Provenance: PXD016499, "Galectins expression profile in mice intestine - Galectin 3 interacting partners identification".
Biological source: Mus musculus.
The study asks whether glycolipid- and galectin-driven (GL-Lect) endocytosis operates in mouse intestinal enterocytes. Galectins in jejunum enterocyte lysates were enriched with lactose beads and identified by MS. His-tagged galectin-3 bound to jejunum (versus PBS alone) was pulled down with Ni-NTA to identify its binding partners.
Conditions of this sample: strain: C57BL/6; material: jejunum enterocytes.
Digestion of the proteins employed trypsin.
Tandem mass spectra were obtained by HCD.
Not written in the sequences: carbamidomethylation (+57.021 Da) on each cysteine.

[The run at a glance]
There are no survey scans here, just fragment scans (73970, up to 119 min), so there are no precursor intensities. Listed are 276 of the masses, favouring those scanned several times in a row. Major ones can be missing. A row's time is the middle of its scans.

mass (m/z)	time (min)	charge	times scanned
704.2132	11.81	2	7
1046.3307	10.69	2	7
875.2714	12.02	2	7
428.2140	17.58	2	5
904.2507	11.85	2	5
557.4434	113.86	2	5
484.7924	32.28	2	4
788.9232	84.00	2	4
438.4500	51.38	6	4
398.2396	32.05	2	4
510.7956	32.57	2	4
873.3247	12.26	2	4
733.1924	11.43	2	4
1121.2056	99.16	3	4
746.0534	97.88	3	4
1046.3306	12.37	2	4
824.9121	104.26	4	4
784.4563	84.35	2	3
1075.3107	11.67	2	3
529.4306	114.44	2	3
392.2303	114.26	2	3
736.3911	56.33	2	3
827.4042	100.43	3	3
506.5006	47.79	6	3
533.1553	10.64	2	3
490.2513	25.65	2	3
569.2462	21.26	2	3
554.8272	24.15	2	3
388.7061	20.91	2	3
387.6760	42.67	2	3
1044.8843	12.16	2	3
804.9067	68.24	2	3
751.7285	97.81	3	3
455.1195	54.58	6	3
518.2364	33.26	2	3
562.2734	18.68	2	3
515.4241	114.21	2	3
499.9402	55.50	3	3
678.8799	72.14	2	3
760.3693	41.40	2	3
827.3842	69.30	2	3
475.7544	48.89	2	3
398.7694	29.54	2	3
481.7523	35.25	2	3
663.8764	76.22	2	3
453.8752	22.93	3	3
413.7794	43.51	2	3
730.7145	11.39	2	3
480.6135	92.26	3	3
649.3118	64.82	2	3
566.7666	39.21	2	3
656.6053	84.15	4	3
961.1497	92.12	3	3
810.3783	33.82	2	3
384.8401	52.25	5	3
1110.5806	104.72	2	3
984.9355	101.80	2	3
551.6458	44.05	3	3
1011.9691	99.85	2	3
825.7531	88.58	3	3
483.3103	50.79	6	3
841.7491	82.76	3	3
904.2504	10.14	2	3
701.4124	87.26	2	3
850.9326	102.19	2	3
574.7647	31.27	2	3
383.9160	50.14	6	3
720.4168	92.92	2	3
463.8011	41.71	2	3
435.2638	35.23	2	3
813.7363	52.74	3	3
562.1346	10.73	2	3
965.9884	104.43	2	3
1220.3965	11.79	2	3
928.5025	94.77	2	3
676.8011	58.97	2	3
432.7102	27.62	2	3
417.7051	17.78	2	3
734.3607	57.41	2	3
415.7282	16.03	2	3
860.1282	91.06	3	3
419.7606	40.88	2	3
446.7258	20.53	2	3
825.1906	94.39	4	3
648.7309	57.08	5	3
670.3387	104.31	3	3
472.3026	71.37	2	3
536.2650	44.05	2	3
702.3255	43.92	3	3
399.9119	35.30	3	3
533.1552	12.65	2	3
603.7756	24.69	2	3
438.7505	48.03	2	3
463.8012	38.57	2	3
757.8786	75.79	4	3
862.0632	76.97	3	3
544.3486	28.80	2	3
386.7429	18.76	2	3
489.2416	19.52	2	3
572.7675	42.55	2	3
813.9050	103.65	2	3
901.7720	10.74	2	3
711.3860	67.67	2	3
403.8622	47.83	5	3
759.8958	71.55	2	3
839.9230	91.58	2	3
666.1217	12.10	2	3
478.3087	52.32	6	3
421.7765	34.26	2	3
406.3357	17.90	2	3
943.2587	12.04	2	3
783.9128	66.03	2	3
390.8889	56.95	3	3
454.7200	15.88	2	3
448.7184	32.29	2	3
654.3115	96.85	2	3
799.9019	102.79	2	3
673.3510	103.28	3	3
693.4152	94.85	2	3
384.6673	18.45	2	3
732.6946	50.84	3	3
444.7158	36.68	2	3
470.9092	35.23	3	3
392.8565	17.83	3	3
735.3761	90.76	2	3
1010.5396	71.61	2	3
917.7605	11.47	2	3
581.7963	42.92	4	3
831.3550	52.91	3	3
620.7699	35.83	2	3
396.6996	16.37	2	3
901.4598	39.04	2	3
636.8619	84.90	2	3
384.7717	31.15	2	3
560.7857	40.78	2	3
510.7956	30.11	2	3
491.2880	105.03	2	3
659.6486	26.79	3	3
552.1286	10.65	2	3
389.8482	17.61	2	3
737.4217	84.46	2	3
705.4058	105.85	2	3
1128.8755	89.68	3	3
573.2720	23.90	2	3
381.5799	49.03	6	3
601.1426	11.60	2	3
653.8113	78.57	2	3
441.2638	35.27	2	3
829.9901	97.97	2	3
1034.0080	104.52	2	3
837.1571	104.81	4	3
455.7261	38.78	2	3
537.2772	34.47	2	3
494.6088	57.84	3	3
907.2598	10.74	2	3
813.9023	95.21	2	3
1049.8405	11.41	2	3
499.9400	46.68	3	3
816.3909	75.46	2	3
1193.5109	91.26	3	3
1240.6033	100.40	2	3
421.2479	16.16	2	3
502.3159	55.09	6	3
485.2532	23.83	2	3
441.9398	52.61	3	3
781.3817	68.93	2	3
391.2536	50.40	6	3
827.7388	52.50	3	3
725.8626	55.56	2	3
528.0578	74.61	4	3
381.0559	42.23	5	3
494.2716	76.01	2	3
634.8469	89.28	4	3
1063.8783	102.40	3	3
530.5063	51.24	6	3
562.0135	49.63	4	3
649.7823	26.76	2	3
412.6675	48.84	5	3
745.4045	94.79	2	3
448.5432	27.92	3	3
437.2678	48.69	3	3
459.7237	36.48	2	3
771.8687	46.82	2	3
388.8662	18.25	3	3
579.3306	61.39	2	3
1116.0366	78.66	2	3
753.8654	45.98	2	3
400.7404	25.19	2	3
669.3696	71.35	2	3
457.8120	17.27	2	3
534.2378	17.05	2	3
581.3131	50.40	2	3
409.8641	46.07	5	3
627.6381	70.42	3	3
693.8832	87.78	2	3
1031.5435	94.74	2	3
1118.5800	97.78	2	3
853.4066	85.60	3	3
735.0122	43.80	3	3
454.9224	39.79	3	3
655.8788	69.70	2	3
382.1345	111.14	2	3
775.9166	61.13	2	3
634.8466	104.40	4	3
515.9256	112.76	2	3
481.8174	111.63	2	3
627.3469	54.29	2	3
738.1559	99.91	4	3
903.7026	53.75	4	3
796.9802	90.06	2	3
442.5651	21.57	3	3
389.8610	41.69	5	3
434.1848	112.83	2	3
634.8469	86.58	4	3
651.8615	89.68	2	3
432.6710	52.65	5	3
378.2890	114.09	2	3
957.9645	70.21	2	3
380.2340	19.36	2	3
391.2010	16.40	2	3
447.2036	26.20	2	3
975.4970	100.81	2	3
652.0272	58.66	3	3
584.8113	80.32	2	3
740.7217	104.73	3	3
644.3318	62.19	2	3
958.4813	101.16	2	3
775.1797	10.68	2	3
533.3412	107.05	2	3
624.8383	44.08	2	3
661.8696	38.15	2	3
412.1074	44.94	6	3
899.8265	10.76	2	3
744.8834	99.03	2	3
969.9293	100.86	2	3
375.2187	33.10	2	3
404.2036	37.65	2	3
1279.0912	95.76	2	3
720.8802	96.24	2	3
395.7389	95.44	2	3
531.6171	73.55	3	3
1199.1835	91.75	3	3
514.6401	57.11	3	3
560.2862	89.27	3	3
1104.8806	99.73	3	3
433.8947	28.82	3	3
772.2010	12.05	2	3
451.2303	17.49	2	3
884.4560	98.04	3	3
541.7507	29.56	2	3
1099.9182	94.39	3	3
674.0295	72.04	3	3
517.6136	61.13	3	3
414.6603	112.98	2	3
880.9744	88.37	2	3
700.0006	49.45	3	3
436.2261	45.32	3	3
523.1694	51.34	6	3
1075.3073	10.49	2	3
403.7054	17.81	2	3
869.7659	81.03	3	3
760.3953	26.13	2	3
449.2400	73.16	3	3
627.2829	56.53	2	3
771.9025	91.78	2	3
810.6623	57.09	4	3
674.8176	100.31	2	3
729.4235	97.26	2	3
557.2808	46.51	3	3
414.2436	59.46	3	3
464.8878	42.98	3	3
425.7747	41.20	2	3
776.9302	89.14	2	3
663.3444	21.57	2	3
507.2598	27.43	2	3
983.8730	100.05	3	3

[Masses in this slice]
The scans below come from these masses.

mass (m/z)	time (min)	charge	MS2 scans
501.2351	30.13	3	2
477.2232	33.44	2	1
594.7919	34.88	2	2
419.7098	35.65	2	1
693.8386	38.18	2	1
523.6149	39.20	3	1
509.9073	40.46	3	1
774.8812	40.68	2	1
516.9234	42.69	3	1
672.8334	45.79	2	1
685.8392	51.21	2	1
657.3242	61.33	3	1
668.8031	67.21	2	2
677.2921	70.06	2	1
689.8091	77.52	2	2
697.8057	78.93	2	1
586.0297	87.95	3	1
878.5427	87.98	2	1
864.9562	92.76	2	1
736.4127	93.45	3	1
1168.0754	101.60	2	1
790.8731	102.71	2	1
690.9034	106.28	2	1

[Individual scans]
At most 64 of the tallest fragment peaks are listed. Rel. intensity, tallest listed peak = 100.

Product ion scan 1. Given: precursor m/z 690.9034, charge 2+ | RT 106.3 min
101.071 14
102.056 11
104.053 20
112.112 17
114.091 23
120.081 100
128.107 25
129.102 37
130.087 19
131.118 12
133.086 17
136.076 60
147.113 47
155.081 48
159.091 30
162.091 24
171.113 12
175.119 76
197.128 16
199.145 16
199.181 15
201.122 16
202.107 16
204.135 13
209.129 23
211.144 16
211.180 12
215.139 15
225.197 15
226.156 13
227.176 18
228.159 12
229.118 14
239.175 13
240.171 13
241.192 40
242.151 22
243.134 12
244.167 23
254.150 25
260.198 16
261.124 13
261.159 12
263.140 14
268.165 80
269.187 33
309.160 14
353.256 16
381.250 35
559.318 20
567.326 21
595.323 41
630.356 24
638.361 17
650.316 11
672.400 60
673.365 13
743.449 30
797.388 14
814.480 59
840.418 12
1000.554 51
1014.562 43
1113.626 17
Suggested sequence: (+26)-AGLLWALAAALER - 0.90
What each peak is: immonium E at 102.06; b2 at 155.08; immonium W at 159.09; y1 at 175.12; a3 at 240.17; b3 at 268.17; a4 at 353.26; b4 at 381.25; y5 at 559.32; b5 at 567.33; y6 at 630.36; b6 at 638.36; y7 at 743.45; y8 at 814.48; y9 at 1000.55; y10 at 1113.63

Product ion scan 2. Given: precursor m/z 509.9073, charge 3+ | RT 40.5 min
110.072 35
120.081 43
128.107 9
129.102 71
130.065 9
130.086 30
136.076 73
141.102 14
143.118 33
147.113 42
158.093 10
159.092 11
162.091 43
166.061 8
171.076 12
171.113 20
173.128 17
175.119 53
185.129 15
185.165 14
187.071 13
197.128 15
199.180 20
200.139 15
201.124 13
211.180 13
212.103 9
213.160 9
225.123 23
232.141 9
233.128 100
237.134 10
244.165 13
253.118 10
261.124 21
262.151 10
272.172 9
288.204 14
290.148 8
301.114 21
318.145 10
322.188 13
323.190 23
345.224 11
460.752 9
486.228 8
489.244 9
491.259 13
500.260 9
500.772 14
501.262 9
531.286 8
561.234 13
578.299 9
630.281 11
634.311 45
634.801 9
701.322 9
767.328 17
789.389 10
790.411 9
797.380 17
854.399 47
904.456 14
Suggested sequence: (+26)-AYGENIGYSEKDR - 0.85
What each peak is: immonium Y at 136.08; y1-NH3 at 158.09; y1 at 175.12; a2 at 233.13; b2 at 261.12; y2 at 290.15; internal GEN at 301.11; b3 at 318.15; b5 at 561.23; y5 at 634.31; y6 at 797.38; y7 at 854.40

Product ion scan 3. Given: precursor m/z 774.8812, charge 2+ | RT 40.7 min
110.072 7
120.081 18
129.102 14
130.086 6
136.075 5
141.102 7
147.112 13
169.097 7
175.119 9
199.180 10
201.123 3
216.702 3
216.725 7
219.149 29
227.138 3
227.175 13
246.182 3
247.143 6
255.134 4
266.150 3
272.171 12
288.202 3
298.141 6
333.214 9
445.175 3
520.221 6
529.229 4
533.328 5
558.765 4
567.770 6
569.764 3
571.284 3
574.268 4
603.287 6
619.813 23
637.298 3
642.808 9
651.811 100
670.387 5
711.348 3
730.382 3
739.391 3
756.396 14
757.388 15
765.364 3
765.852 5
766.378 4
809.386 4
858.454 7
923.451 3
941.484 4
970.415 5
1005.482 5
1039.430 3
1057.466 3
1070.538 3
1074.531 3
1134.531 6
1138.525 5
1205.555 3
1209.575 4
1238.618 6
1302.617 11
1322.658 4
Suggested sequence: FVPAEM(ox)GMHTVSVK - 0.98
What each peak is: immonium H at 110.07; immonium F at 120.08; y1-H2O at 129.10; y1-NH3 at 130.09; internal PA-CO at 141.10; y1 at 147.11; internal PA at 169.10; internal TV at 201.12; a2 at 219.15; y2 at 246.18; b2 at 247.14; internal PAE at 298.14; y3 at 333.21; internal PAEM(ox) at 445.18; y5 at 533.33; y10-H2O++ at 558.77; y10++ at 567.77; y11-CH4SO++ at 571.28; y11++ at 603.29; y12-CH4SO++ at 619.81; y12-H2O++ at 642.81; y12++ at 651.81; y6 at 670.39; precursor-NH3++ at 766.38; y8 at 858.45; y9-CH4SO at 941.48; y9 at 1005.48; y10 at 1134.53; y11 at 1205.56; y12-CH4SO at 1238.62; y12 at 1302.62

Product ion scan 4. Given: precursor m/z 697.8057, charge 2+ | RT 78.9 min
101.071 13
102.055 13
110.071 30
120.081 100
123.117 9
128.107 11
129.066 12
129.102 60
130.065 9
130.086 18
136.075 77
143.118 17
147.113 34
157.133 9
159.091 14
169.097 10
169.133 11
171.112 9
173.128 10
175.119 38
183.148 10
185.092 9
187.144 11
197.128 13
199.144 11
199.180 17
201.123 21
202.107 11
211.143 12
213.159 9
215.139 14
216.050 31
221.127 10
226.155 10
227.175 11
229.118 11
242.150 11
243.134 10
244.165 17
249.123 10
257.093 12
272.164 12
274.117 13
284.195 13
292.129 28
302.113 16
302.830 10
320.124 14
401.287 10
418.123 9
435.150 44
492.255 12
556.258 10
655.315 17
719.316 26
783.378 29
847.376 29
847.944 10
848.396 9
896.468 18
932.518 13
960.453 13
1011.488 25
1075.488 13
Suggested sequence: (ac)-NYDIQYFSM(ox)R - 0.80
What each peak is: immonium Q at 101.07; immonium F at 120.08; a1 at 129.07; immonium Y at 136.08; y1 at 175.12; a2 at 292.13; b2-H2O at 302.11; b2 at 320.12; b3-NH3 at 418.12; b3 at 435.15; y4-CH4SO at 492.26; y4 at 556.26; y5-CH4SO at 655.32; y5 at 719.32; y6-CH4SO at 783.38; y6 at 847.38; y7-CH4SO at 896.47; y7 at 960.45; y8-CH4SO at 1011.49; y8 at 1075.49

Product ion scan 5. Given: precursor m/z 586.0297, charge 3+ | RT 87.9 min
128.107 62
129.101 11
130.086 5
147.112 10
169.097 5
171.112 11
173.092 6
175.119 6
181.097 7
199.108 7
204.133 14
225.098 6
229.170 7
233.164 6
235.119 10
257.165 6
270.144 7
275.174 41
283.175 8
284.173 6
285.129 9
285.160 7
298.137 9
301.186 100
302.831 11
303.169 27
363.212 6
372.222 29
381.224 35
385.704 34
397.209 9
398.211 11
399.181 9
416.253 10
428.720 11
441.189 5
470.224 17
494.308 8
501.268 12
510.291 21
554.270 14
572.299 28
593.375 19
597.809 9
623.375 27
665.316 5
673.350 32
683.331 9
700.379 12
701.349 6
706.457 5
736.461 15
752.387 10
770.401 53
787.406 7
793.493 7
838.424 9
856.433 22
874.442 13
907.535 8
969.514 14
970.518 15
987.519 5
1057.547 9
Suggested sequence: IPAEVLILNSIVLPHK - 0.99
What each peak is: y1-H2O at 129.10; y1-NH3 at 130.09; y1 at 147.11; y2 at 284.17; y3-H2O at 363.21; y3 at 381.22; y4 at 494.31; b5 at 510.29; y5 at 593.38; b6 at 623.38; y6 at 706.46; b7 at 736.46; y7 at 793.49; y8 at 907.54

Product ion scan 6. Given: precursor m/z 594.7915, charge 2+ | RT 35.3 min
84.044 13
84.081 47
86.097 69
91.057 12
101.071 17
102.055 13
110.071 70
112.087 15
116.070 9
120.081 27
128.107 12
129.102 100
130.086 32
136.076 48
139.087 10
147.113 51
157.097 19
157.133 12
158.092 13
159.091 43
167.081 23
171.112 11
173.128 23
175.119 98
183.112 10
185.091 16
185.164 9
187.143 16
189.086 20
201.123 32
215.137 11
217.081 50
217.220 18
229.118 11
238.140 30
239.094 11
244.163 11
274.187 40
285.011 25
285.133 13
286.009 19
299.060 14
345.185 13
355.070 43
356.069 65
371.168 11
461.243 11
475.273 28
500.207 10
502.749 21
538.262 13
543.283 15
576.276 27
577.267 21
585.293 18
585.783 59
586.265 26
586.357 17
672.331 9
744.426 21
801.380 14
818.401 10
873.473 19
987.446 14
Suggested sequence: (ac)-AAWEVDSGRR - 0.85
What each peak is: immonium E-H2O at 84.04; immonium E at 102.06; immonium R-NH3 at 112.09; a2 at 157.10; y1-NH3 at 158.09; immonium W at 159.09; b2-H2O at 167.08; y1 at 175.12; b2 at 185.09; y6++ at 345.19; b3 at 371.17; y4 at 475.27; b4 at 500.21; y8++ at 502.75; y9++ at 538.26; precursor-H2O++ at 585.78; precursor-NH3++ at 586.27; y6-NH3 at 672.33; y7-NH3 at 801.38; y7 at 818.40; y8-NH3 at 987.45

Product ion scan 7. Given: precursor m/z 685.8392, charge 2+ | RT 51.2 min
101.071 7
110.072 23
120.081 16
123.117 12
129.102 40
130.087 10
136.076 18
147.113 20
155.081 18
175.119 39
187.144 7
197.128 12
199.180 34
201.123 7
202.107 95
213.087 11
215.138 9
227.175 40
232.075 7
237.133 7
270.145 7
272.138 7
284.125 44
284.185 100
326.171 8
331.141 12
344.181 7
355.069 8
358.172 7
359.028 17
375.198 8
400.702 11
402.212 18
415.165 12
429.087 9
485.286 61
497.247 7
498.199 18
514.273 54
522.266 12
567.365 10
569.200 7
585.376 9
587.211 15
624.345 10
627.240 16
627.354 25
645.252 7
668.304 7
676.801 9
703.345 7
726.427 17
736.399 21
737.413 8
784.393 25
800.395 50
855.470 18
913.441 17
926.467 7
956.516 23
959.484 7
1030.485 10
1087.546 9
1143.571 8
Suggested sequence: (+26)-AGEMTEVLPNQR - 0.90
What each peak is: immonium Q at 101.07; b2 at 155.08; y1 at 175.12; b3 at 284.13; b4 at 415.17; y4-NH3 at 497.25; b5-H2O at 498.20; y4 at 514.27; b6-H2O at 627.24; y5 at 627.35; b6 at 645.25; y6 at 726.43; y7 at 855.47; y8 at 956.52; y9 at 1087.55

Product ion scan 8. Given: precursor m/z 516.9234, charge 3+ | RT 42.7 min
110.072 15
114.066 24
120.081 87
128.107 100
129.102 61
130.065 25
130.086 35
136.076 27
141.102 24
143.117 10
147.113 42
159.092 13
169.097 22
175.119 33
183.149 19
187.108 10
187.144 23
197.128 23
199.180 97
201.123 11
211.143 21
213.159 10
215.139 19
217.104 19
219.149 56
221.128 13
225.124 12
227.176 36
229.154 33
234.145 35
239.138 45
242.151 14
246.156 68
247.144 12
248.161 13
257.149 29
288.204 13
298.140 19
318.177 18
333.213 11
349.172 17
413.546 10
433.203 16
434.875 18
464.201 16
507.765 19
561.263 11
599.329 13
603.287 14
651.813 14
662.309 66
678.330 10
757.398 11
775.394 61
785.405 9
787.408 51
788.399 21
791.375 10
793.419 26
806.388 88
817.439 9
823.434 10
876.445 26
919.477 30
Suggested sequence: FVPAEM(ox)GMHTVSVK - 0.50 or FVPAEMGM(ox)HTVSVK - 0.40
What each peak is, taking the likeliest candidate: immonium H at 110.07; immonium F at 120.08; y1-H2O at 129.10; y1-NH3 at 130.09; y1 at 147.11; a2 at 219.15; y2-NH3 at 229.15; b2 at 247.14; y3 at 333.21; y12+++ at 434.88; y11++ at 603.29; y12++ at 651.81

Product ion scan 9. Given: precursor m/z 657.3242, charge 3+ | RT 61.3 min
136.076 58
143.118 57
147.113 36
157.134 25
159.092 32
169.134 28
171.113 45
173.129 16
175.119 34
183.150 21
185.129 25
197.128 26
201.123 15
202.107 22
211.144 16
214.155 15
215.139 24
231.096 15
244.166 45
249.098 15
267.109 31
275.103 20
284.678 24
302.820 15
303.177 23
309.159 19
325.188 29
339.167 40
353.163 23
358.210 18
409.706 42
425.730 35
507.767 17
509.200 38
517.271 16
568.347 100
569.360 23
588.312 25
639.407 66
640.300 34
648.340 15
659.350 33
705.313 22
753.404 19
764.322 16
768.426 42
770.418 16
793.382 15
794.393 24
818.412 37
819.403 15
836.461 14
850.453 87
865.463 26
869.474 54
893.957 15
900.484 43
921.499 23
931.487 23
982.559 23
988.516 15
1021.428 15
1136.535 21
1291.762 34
Suggested sequence: VPPDQYYWAPLAQHER - 0.75
What each peak is: immonium Y at 136.08; immonium W at 159.09; a2 at 169.13; y1 at 175.12; b2 at 197.13; y7++ at 425.73; y6 at 753.40; y7 at 850.45; y8 at 921.50

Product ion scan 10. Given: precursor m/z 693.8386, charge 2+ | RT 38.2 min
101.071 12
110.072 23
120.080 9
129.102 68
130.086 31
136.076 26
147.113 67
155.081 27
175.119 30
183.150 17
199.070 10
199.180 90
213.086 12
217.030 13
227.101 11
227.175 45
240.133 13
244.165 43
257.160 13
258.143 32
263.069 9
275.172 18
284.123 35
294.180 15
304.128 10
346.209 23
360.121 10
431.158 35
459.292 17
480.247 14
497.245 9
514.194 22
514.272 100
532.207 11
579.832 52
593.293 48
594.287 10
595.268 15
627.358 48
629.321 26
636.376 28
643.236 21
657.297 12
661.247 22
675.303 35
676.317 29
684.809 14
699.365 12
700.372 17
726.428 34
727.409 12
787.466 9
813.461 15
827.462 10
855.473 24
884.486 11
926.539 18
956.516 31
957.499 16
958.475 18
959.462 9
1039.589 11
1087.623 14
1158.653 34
Against scan 7, this peptide measures about 16.00 Da heavier. Shared peaks include that scan's b2, b3, y1, y4, y5, y6, y7 and y8. Shifted by that mass: scan 7's b4 to 431.16, b6 to 661.25.
Suggested sequence: (+26)-AGEM(ox)TEVLPNQR - 0.85
What each peak is: immonium Q at 101.07; b2 at 155.08; y1 at 175.12; b3 at 284.12; b4 at 431.16; y4-NH3 at 497.25; b5-H2O at 514.19; y4 at 514.27; b5 at 532.21; y5 at 627.36; b6-H2O at 643.24; b6 at 661.25; y6 at 726.43; y7 at 855.47; y8 at 956.52

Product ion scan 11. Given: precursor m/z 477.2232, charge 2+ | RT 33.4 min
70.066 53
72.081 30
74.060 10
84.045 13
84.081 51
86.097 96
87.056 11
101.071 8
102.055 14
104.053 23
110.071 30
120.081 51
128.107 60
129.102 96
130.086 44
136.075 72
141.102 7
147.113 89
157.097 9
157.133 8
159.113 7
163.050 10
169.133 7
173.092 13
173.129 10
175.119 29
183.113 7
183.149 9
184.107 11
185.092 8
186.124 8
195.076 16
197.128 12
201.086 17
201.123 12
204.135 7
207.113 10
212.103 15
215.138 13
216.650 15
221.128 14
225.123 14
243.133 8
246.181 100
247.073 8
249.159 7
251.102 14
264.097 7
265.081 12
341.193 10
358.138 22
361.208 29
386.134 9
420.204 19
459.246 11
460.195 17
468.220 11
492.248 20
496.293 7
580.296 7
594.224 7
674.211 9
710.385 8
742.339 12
Suggested sequence: NPSYMDVK - 0.99
What each peak is: immonium P at 70.07; immonium V at 72.08; immonium K-NH3 at 84.08; a1 at 87.06; immonium M at 104.05; y1-H2O at 129.10; y1-NH3 at 130.09; immonium Y at 136.08; y1 at 147.11; a2 at 184.11; b2-NH3 at 195.08; b2 at 212.10; y2 at 246.18; y3 at 361.21; y7++ at 420.20; precursor-H2O++ at 468.22; y4 at 492.25; internal PSYMD at 594.22; y6 at 742.34

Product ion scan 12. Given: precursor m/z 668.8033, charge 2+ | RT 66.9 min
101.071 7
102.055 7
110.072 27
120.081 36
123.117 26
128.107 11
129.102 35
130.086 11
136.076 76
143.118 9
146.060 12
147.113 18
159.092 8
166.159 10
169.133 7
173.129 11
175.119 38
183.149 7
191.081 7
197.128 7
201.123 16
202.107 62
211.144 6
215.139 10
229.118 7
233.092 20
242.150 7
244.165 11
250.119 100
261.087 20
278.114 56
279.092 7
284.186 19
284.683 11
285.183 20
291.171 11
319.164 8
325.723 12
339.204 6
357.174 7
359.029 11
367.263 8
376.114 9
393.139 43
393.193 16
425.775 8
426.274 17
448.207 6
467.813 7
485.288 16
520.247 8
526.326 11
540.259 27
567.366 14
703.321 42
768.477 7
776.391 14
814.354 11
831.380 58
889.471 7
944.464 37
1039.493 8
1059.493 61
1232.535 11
Suggested sequence: NYDIQYFSMR - 0.99
What each peak is: immonium Q at 101.07; immonium F at 120.08; immonium Y at 136.08; y1 at 175.12; internal DI-CO at 201.12; internal DI at 229.12; internal IQ at 242.15; a2 at 250.12; b2-NH3 at 261.09; b2 at 278.11; internal DIQ at 357.17; b3-NH3 at 376.11; b3 at 393.14; y3 at 393.19; y4 at 540.26; y5 at 703.32; y6-NH3 at 814.35; y6 at 831.38; y7 at 944.46; y8 at 1059.49

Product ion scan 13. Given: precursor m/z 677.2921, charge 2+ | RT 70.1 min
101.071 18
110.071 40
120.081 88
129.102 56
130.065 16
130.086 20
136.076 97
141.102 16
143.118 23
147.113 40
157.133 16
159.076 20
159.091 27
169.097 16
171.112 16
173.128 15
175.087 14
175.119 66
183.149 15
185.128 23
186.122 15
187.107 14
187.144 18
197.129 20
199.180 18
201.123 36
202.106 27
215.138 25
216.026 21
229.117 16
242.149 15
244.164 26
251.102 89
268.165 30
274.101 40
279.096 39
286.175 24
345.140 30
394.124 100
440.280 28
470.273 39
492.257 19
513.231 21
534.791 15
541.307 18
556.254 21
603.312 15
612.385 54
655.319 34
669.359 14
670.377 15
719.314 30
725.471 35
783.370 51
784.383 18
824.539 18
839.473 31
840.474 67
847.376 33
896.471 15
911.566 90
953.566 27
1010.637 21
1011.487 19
Suggested sequence: N(deam)YDIQYFSM(ox)R - 0.98
What each peak is: immonium Q at 101.07; immonium F at 120.08; immonium Y at 136.08; y1 at 175.12; a2 at 251.10; b2 at 279.10; b3 at 394.12; y4-CH4SO at 492.26; y4 at 556.25; y5-CH4SO at 655.32; y5 at 719.31; y6 at 847.38; y8-CH4SO at 1011.49

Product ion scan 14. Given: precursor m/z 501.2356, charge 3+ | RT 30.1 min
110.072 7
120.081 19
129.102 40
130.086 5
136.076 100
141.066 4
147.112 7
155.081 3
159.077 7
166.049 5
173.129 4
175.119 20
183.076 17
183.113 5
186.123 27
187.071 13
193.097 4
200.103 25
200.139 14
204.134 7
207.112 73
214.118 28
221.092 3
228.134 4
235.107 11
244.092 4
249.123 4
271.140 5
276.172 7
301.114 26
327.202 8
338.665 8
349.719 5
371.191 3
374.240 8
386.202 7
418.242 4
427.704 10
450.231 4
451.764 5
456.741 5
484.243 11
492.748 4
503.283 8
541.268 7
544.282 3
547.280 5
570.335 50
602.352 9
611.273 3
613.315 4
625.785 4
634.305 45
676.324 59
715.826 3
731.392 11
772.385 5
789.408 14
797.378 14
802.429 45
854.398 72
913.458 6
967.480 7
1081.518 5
Against scan 2, this peptide measures about 26.02 Da lighter. Recurring here: scan 2's y1, y5, y6 and y7. Shifted by that mass: that scan's b2 to 235.11.
Suggested sequence: AYGENIGYSEKDR - 0.99
What each peak is: immonium Y at 136.08; internal GE-CO at 159.08; y1 at 175.12; internal GE at 187.07; internal YG-CO at 193.10; internal NI-CO at 200.14; a2 at 207.11; internal YG at 221.09; internal NI at 228.13; b2 at 235.11; internal EN at 244.09; internal GEN at 301.11; y3 at 418.24; y7++ at 427.70; y8++ at 484.24; y9++ at 541.27; y4 at 547.28; y11-NH3++ at 625.79; y5 at 634.31; y12++ at 715.83; y6 at 797.38; y7 at 854.40; y8 at 967.48; y9 at 1081.52

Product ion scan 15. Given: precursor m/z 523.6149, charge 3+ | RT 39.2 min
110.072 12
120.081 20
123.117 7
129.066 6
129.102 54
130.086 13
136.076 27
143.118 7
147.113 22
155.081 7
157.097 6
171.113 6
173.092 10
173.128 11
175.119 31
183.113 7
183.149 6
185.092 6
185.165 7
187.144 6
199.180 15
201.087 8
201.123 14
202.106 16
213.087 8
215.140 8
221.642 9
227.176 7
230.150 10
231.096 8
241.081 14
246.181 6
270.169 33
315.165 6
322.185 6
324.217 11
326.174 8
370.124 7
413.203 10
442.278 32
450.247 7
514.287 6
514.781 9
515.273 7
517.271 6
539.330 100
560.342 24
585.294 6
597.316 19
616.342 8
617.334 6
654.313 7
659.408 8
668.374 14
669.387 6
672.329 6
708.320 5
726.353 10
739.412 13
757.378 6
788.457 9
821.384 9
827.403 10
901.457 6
Suggested sequence: TKSPLDSTAEPPAVR - 0.90
What each peak is: y1 at 175.12; y4++ at 221.64; b2 at 230.15; y5++ at 270.17; y6-NH3++ at 326.17; internal SPLD at 413.20; y4 at 442.28; y5 at 539.33; y6 at 668.37; y7 at 739.41; b9 at 901.46

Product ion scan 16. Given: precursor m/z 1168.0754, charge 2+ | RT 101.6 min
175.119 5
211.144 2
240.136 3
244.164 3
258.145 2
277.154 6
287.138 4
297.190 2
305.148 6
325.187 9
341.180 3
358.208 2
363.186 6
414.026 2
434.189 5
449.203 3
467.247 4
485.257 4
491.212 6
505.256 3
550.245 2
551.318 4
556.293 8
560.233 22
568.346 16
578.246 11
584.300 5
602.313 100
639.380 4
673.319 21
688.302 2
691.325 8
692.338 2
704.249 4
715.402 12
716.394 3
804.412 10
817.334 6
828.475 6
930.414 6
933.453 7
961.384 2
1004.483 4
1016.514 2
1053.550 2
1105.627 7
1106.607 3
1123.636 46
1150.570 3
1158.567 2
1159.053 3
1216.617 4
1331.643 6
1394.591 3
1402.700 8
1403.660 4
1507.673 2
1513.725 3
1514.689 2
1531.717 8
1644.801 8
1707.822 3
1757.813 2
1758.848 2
Suggested sequence: (ac)-VYEGSILEADCDILIPAASEK - 0.90
What each peak is: internal IP at 211.14; y2-H2O at 258.15; a2 at 277.15; b2-H2O at 287.14; b2 at 305.15; y3 at 363.19; b3 at 434.19; b4 at 491.21; y5 at 505.26; a5 at 550.25; b5-H2O at 560.23; b5 at 578.25; y6-H2O at 584.30; y6 at 602.31; b6-H2O at 673.32; b6 at 691.33; y7 at 715.40; b7 at 804.41; y8 at 828.48; b8 at 933.45; b9 at 1004.48; precursor-H2O++ at 1159.05; y11 at 1216.62; y12 at 1331.64; b12 at 1394.59; y13 at 1402.70; b13 at 1507.67; y14-H2O at 1513.73; y14-NH3 at 1514.69; y14 at 1531.72; y15 at 1644.80

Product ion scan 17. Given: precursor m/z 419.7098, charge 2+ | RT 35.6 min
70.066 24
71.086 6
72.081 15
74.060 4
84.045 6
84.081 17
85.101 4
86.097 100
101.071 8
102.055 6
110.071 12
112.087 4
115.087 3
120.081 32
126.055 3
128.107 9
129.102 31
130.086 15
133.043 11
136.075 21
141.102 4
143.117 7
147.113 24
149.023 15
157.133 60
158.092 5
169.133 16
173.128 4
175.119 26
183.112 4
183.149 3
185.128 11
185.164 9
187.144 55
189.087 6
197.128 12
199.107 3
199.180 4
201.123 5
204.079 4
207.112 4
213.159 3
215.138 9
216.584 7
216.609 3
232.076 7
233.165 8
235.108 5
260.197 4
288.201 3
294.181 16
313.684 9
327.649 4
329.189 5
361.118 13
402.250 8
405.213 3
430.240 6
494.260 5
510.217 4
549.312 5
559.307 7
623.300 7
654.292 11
Suggested sequence: ALCAEFK - 0.95
What each peak is: immonium E-H2O at 84.05; immonium K-NH3 at 84.08; immonium L/I at 86.10; immonium E at 102.06; immonium F at 120.08; y1-H2O at 129.10; y1-NH3 at 130.09; immonium C(cam) at 133.04; y1 at 147.11; a2 at 157.13; b2 at 185.13; y2 at 294.18; y5++ at 327.65; internal CAE at 361.12; y3-H2O at 405.21; y4 at 494.26; y5 at 654.29

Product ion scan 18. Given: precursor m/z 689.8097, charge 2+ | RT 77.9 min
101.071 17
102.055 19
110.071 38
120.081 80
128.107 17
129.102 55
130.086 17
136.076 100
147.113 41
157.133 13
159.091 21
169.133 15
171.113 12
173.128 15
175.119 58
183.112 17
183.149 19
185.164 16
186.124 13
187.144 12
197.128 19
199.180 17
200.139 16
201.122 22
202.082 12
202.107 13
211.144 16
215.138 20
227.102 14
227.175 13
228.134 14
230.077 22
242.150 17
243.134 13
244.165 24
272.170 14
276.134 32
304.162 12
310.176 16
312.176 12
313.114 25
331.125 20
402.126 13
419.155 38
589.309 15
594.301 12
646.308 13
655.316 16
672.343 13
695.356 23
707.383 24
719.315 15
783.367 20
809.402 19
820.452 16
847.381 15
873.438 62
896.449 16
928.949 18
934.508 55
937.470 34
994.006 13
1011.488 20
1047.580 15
Suggested sequence: (+26)-NYDIQYFSM(ox)R - 0.30
What each peak is: immonium Q at 101.07; immonium F at 120.08; immonium Y at 136.08; y1 at 175.12; a2 at 276.13; b3-NH3 at 402.13; b3 at 419.16; y5-CH4SO at 655.32; y5 at 719.32; y6 at 847.38; y8-CH4SO at 1011.49

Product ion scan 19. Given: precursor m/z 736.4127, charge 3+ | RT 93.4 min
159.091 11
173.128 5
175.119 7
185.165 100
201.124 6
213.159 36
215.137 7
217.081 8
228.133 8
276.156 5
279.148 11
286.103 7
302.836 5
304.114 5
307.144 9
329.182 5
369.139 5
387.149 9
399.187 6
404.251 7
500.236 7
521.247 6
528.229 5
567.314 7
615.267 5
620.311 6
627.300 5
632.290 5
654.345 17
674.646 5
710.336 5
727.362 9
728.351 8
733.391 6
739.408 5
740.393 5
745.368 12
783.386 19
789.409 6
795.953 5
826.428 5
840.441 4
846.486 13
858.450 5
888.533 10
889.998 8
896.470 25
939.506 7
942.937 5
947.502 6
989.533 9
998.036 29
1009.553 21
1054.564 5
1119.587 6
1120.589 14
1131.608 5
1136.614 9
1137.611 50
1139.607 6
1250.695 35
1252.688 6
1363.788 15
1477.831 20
Suggested sequence: VITDSTLNLIQLLESYKEK - 0.99
What each peak is: a2 at 185.17; b2 at 213.16; internal IT at 215.14; internal TD at 217.08; internal LN at 228.13; y2 at 276.16; internal TDS-H2O at 286.10; internal TDS at 304.11; internal TLN at 329.18; y3 at 404.25; y4 at 567.31; y5 at 654.35; y12++ at 739.41; y6 at 783.39; y13++ at 795.95; b8-H2O at 826.43; y14++ at 846.49; y15++ at 890.00; y7 at 896.47; b9-H2O at 939.51; y16++ at 947.50; y17-NH3++ at 989.53; y17++ at 998.04; y8 at 1009.55; y18++ at 1054.56; y9-H2O at 1119.59; y9-NH3 at 1120.59; y9 at 1137.61; y10 at 1250.70; y11 at 1363.79; y12 at 1477.83

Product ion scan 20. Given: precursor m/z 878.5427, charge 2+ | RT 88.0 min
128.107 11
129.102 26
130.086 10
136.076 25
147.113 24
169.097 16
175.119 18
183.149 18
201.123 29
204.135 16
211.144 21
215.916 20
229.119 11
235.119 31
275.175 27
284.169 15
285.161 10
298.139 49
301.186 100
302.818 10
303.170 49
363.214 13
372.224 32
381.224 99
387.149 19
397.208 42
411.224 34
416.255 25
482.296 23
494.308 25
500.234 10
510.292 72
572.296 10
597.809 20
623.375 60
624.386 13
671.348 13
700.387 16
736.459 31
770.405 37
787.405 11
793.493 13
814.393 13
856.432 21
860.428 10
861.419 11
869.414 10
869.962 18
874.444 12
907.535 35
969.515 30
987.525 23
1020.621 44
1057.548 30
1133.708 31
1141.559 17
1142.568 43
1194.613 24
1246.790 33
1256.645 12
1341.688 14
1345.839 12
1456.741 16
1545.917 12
The same neutral mass as scan 5, at another charge and at about the same time. Shared peaks include scan 5's b6, b7, y1, y2, y3, y4, y7 and y8.
Suggested sequence: IPAEVLILNSIVLPHK - 0.99
What each peak is: y1-H2O at 129.10; y1-NH3 at 130.09; y1 at 147.11; a2 at 183.15; b2 at 211.14; y2 at 284.17; internal PAE at 298.14; y3-H2O at 363.21; y3 at 381.22; internal PAEV at 397.21; b4 at 411.22; a5 at 482.30; y4 at 494.31; b5 at 510.29; b6 at 623.38; b7 at 736.46; y7 at 793.49; y8 at 907.54; y9 at 1020.62; y10 at 1133.71; y11 at 1246.79

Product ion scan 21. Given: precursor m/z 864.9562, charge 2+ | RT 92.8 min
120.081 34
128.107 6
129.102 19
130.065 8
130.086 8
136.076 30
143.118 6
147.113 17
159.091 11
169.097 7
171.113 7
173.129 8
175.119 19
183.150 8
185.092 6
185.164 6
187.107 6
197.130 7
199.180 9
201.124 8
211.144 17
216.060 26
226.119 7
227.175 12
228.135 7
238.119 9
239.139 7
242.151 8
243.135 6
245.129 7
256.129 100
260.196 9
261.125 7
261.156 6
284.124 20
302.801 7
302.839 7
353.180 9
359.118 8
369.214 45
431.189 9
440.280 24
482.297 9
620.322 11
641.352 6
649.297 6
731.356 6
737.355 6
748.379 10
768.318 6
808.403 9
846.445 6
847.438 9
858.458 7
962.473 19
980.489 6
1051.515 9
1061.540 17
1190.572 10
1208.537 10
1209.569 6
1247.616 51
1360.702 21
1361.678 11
Suggested sequence: (ac)-VNIIGEVVDQGSTDLK - 0.85
What each peak is: y1-H2O at 129.10; y1-NH3 at 130.09; internal IG-CO at 143.12; y1 at 147.11; internal IG at 171.11; internal II-CO at 199.18; internal II at 227.18; a2 at 228.14; b2-H2O at 238.12; b2 at 256.13; y2 at 260.20; b3 at 369.21; b4 at 482.30; y6 at 620.32; y7-NH3 at 731.36; y7 at 748.38; y9 at 962.47; y10 at 1061.54; y11 at 1190.57; y12 at 1247.62; y13 at 1360.70

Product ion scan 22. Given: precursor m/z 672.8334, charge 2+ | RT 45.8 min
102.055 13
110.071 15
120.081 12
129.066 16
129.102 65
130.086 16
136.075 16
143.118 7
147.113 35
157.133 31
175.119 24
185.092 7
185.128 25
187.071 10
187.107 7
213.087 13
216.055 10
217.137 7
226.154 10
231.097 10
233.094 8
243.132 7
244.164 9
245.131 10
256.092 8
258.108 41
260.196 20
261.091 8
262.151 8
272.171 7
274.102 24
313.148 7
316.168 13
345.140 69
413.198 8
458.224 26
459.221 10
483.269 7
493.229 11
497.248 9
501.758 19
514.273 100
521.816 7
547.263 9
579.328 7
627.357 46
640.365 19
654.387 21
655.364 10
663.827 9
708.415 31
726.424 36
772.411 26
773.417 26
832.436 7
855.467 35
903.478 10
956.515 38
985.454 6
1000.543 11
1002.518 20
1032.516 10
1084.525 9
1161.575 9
Against scan 7, the neutral mass is about 26.01 Da lighter. Shared peaks include scan 7's y1, y4, y5, y6, y7 and y8. Moved by the same mass: that scan's b2 to 129.07, b3 to 258.11.
Suggested sequence: AGEMTEVLPNQR - 0.99
What each peak is: immonium E at 102.06; b2 at 129.07; y1 at 175.12; b3 at 258.11; y4-NH3 at 497.25; y4 at 514.27; y5 at 627.36; precursor-H2O++ at 663.83; y6 at 726.42; y7 at 855.47; y8 at 956.52

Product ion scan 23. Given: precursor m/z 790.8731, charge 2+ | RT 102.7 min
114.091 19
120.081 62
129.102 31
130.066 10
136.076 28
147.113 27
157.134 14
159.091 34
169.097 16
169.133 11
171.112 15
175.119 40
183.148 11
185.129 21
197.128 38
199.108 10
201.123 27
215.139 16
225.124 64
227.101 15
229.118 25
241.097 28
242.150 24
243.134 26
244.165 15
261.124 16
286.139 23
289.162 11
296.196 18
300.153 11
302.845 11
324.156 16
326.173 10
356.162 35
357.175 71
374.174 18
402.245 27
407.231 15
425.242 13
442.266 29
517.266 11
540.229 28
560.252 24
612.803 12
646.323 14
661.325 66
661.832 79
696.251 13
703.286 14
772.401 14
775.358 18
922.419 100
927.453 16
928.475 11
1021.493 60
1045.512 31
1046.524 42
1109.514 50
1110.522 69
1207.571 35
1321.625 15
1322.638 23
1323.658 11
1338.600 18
Suggested sequence: (ac)-VTMWVFEEDIGGR - 0.85
What each peak is: a1 at 114.09; immonium F at 120.08; immonium W at 159.09; y1 at 175.12; a2 at 215.14; b2-H2O at 225.12; b2 at 243.13; internal DIG at 286.14; y3 at 289.16; b3-H2O at 356.16; b3 at 374.17; y4 at 402.25; y5 at 517.27; b4 at 560.25; y7 at 775.36; y8 at 922.42; y9 at 1021.49; y10 at 1207.57; y11 at 1338.60

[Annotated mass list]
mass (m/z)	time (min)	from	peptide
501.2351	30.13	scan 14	AYGENIGYSEKDR
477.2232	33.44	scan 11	NPSYMDVK
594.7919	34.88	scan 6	(ac)-AAWEVDSGRR
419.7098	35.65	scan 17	ALCAEFK
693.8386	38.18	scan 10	(+26)-AGEM(ox)TEVLPNQR
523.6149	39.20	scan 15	TKSPLDSTAEPPAVR
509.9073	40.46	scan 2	(+26)-AYGENIGYSEKDR
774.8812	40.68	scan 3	FVPAEM(ox)GMHTVSVK
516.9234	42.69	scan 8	FVPAEM(ox)GMHTVSVK (site uncertain)
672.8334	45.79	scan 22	AGEMTEVLPNQR
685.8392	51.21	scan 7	(+26)-AGEMTEVLPNQR
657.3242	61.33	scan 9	VPPDQYYWAPLAQHER (uncertain)
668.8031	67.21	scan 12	NYDIQYFSMR
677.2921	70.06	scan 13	N(deam)YDIQYFSM(ox)R
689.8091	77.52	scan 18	(+26)-NYDIQYFSM(ox)R (only a guess)
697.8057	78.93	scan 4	(ac)-NYDIQYFSM(ox)R (uncertain)
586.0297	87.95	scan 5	IPAEVLILNSIVLPHK
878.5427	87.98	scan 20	IPAEVLILNSIVLPHK
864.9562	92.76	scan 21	(ac)-VNIIGEVVDQGSTDLK
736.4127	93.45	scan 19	VITDSTLNLIQLLESYKEK
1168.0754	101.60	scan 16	(ac)-VYEGSILEADCDILIPAASEK
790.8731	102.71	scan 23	(ac)-VTMWVFEEDIGGR
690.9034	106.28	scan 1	(+26)-AGLLWALAAALER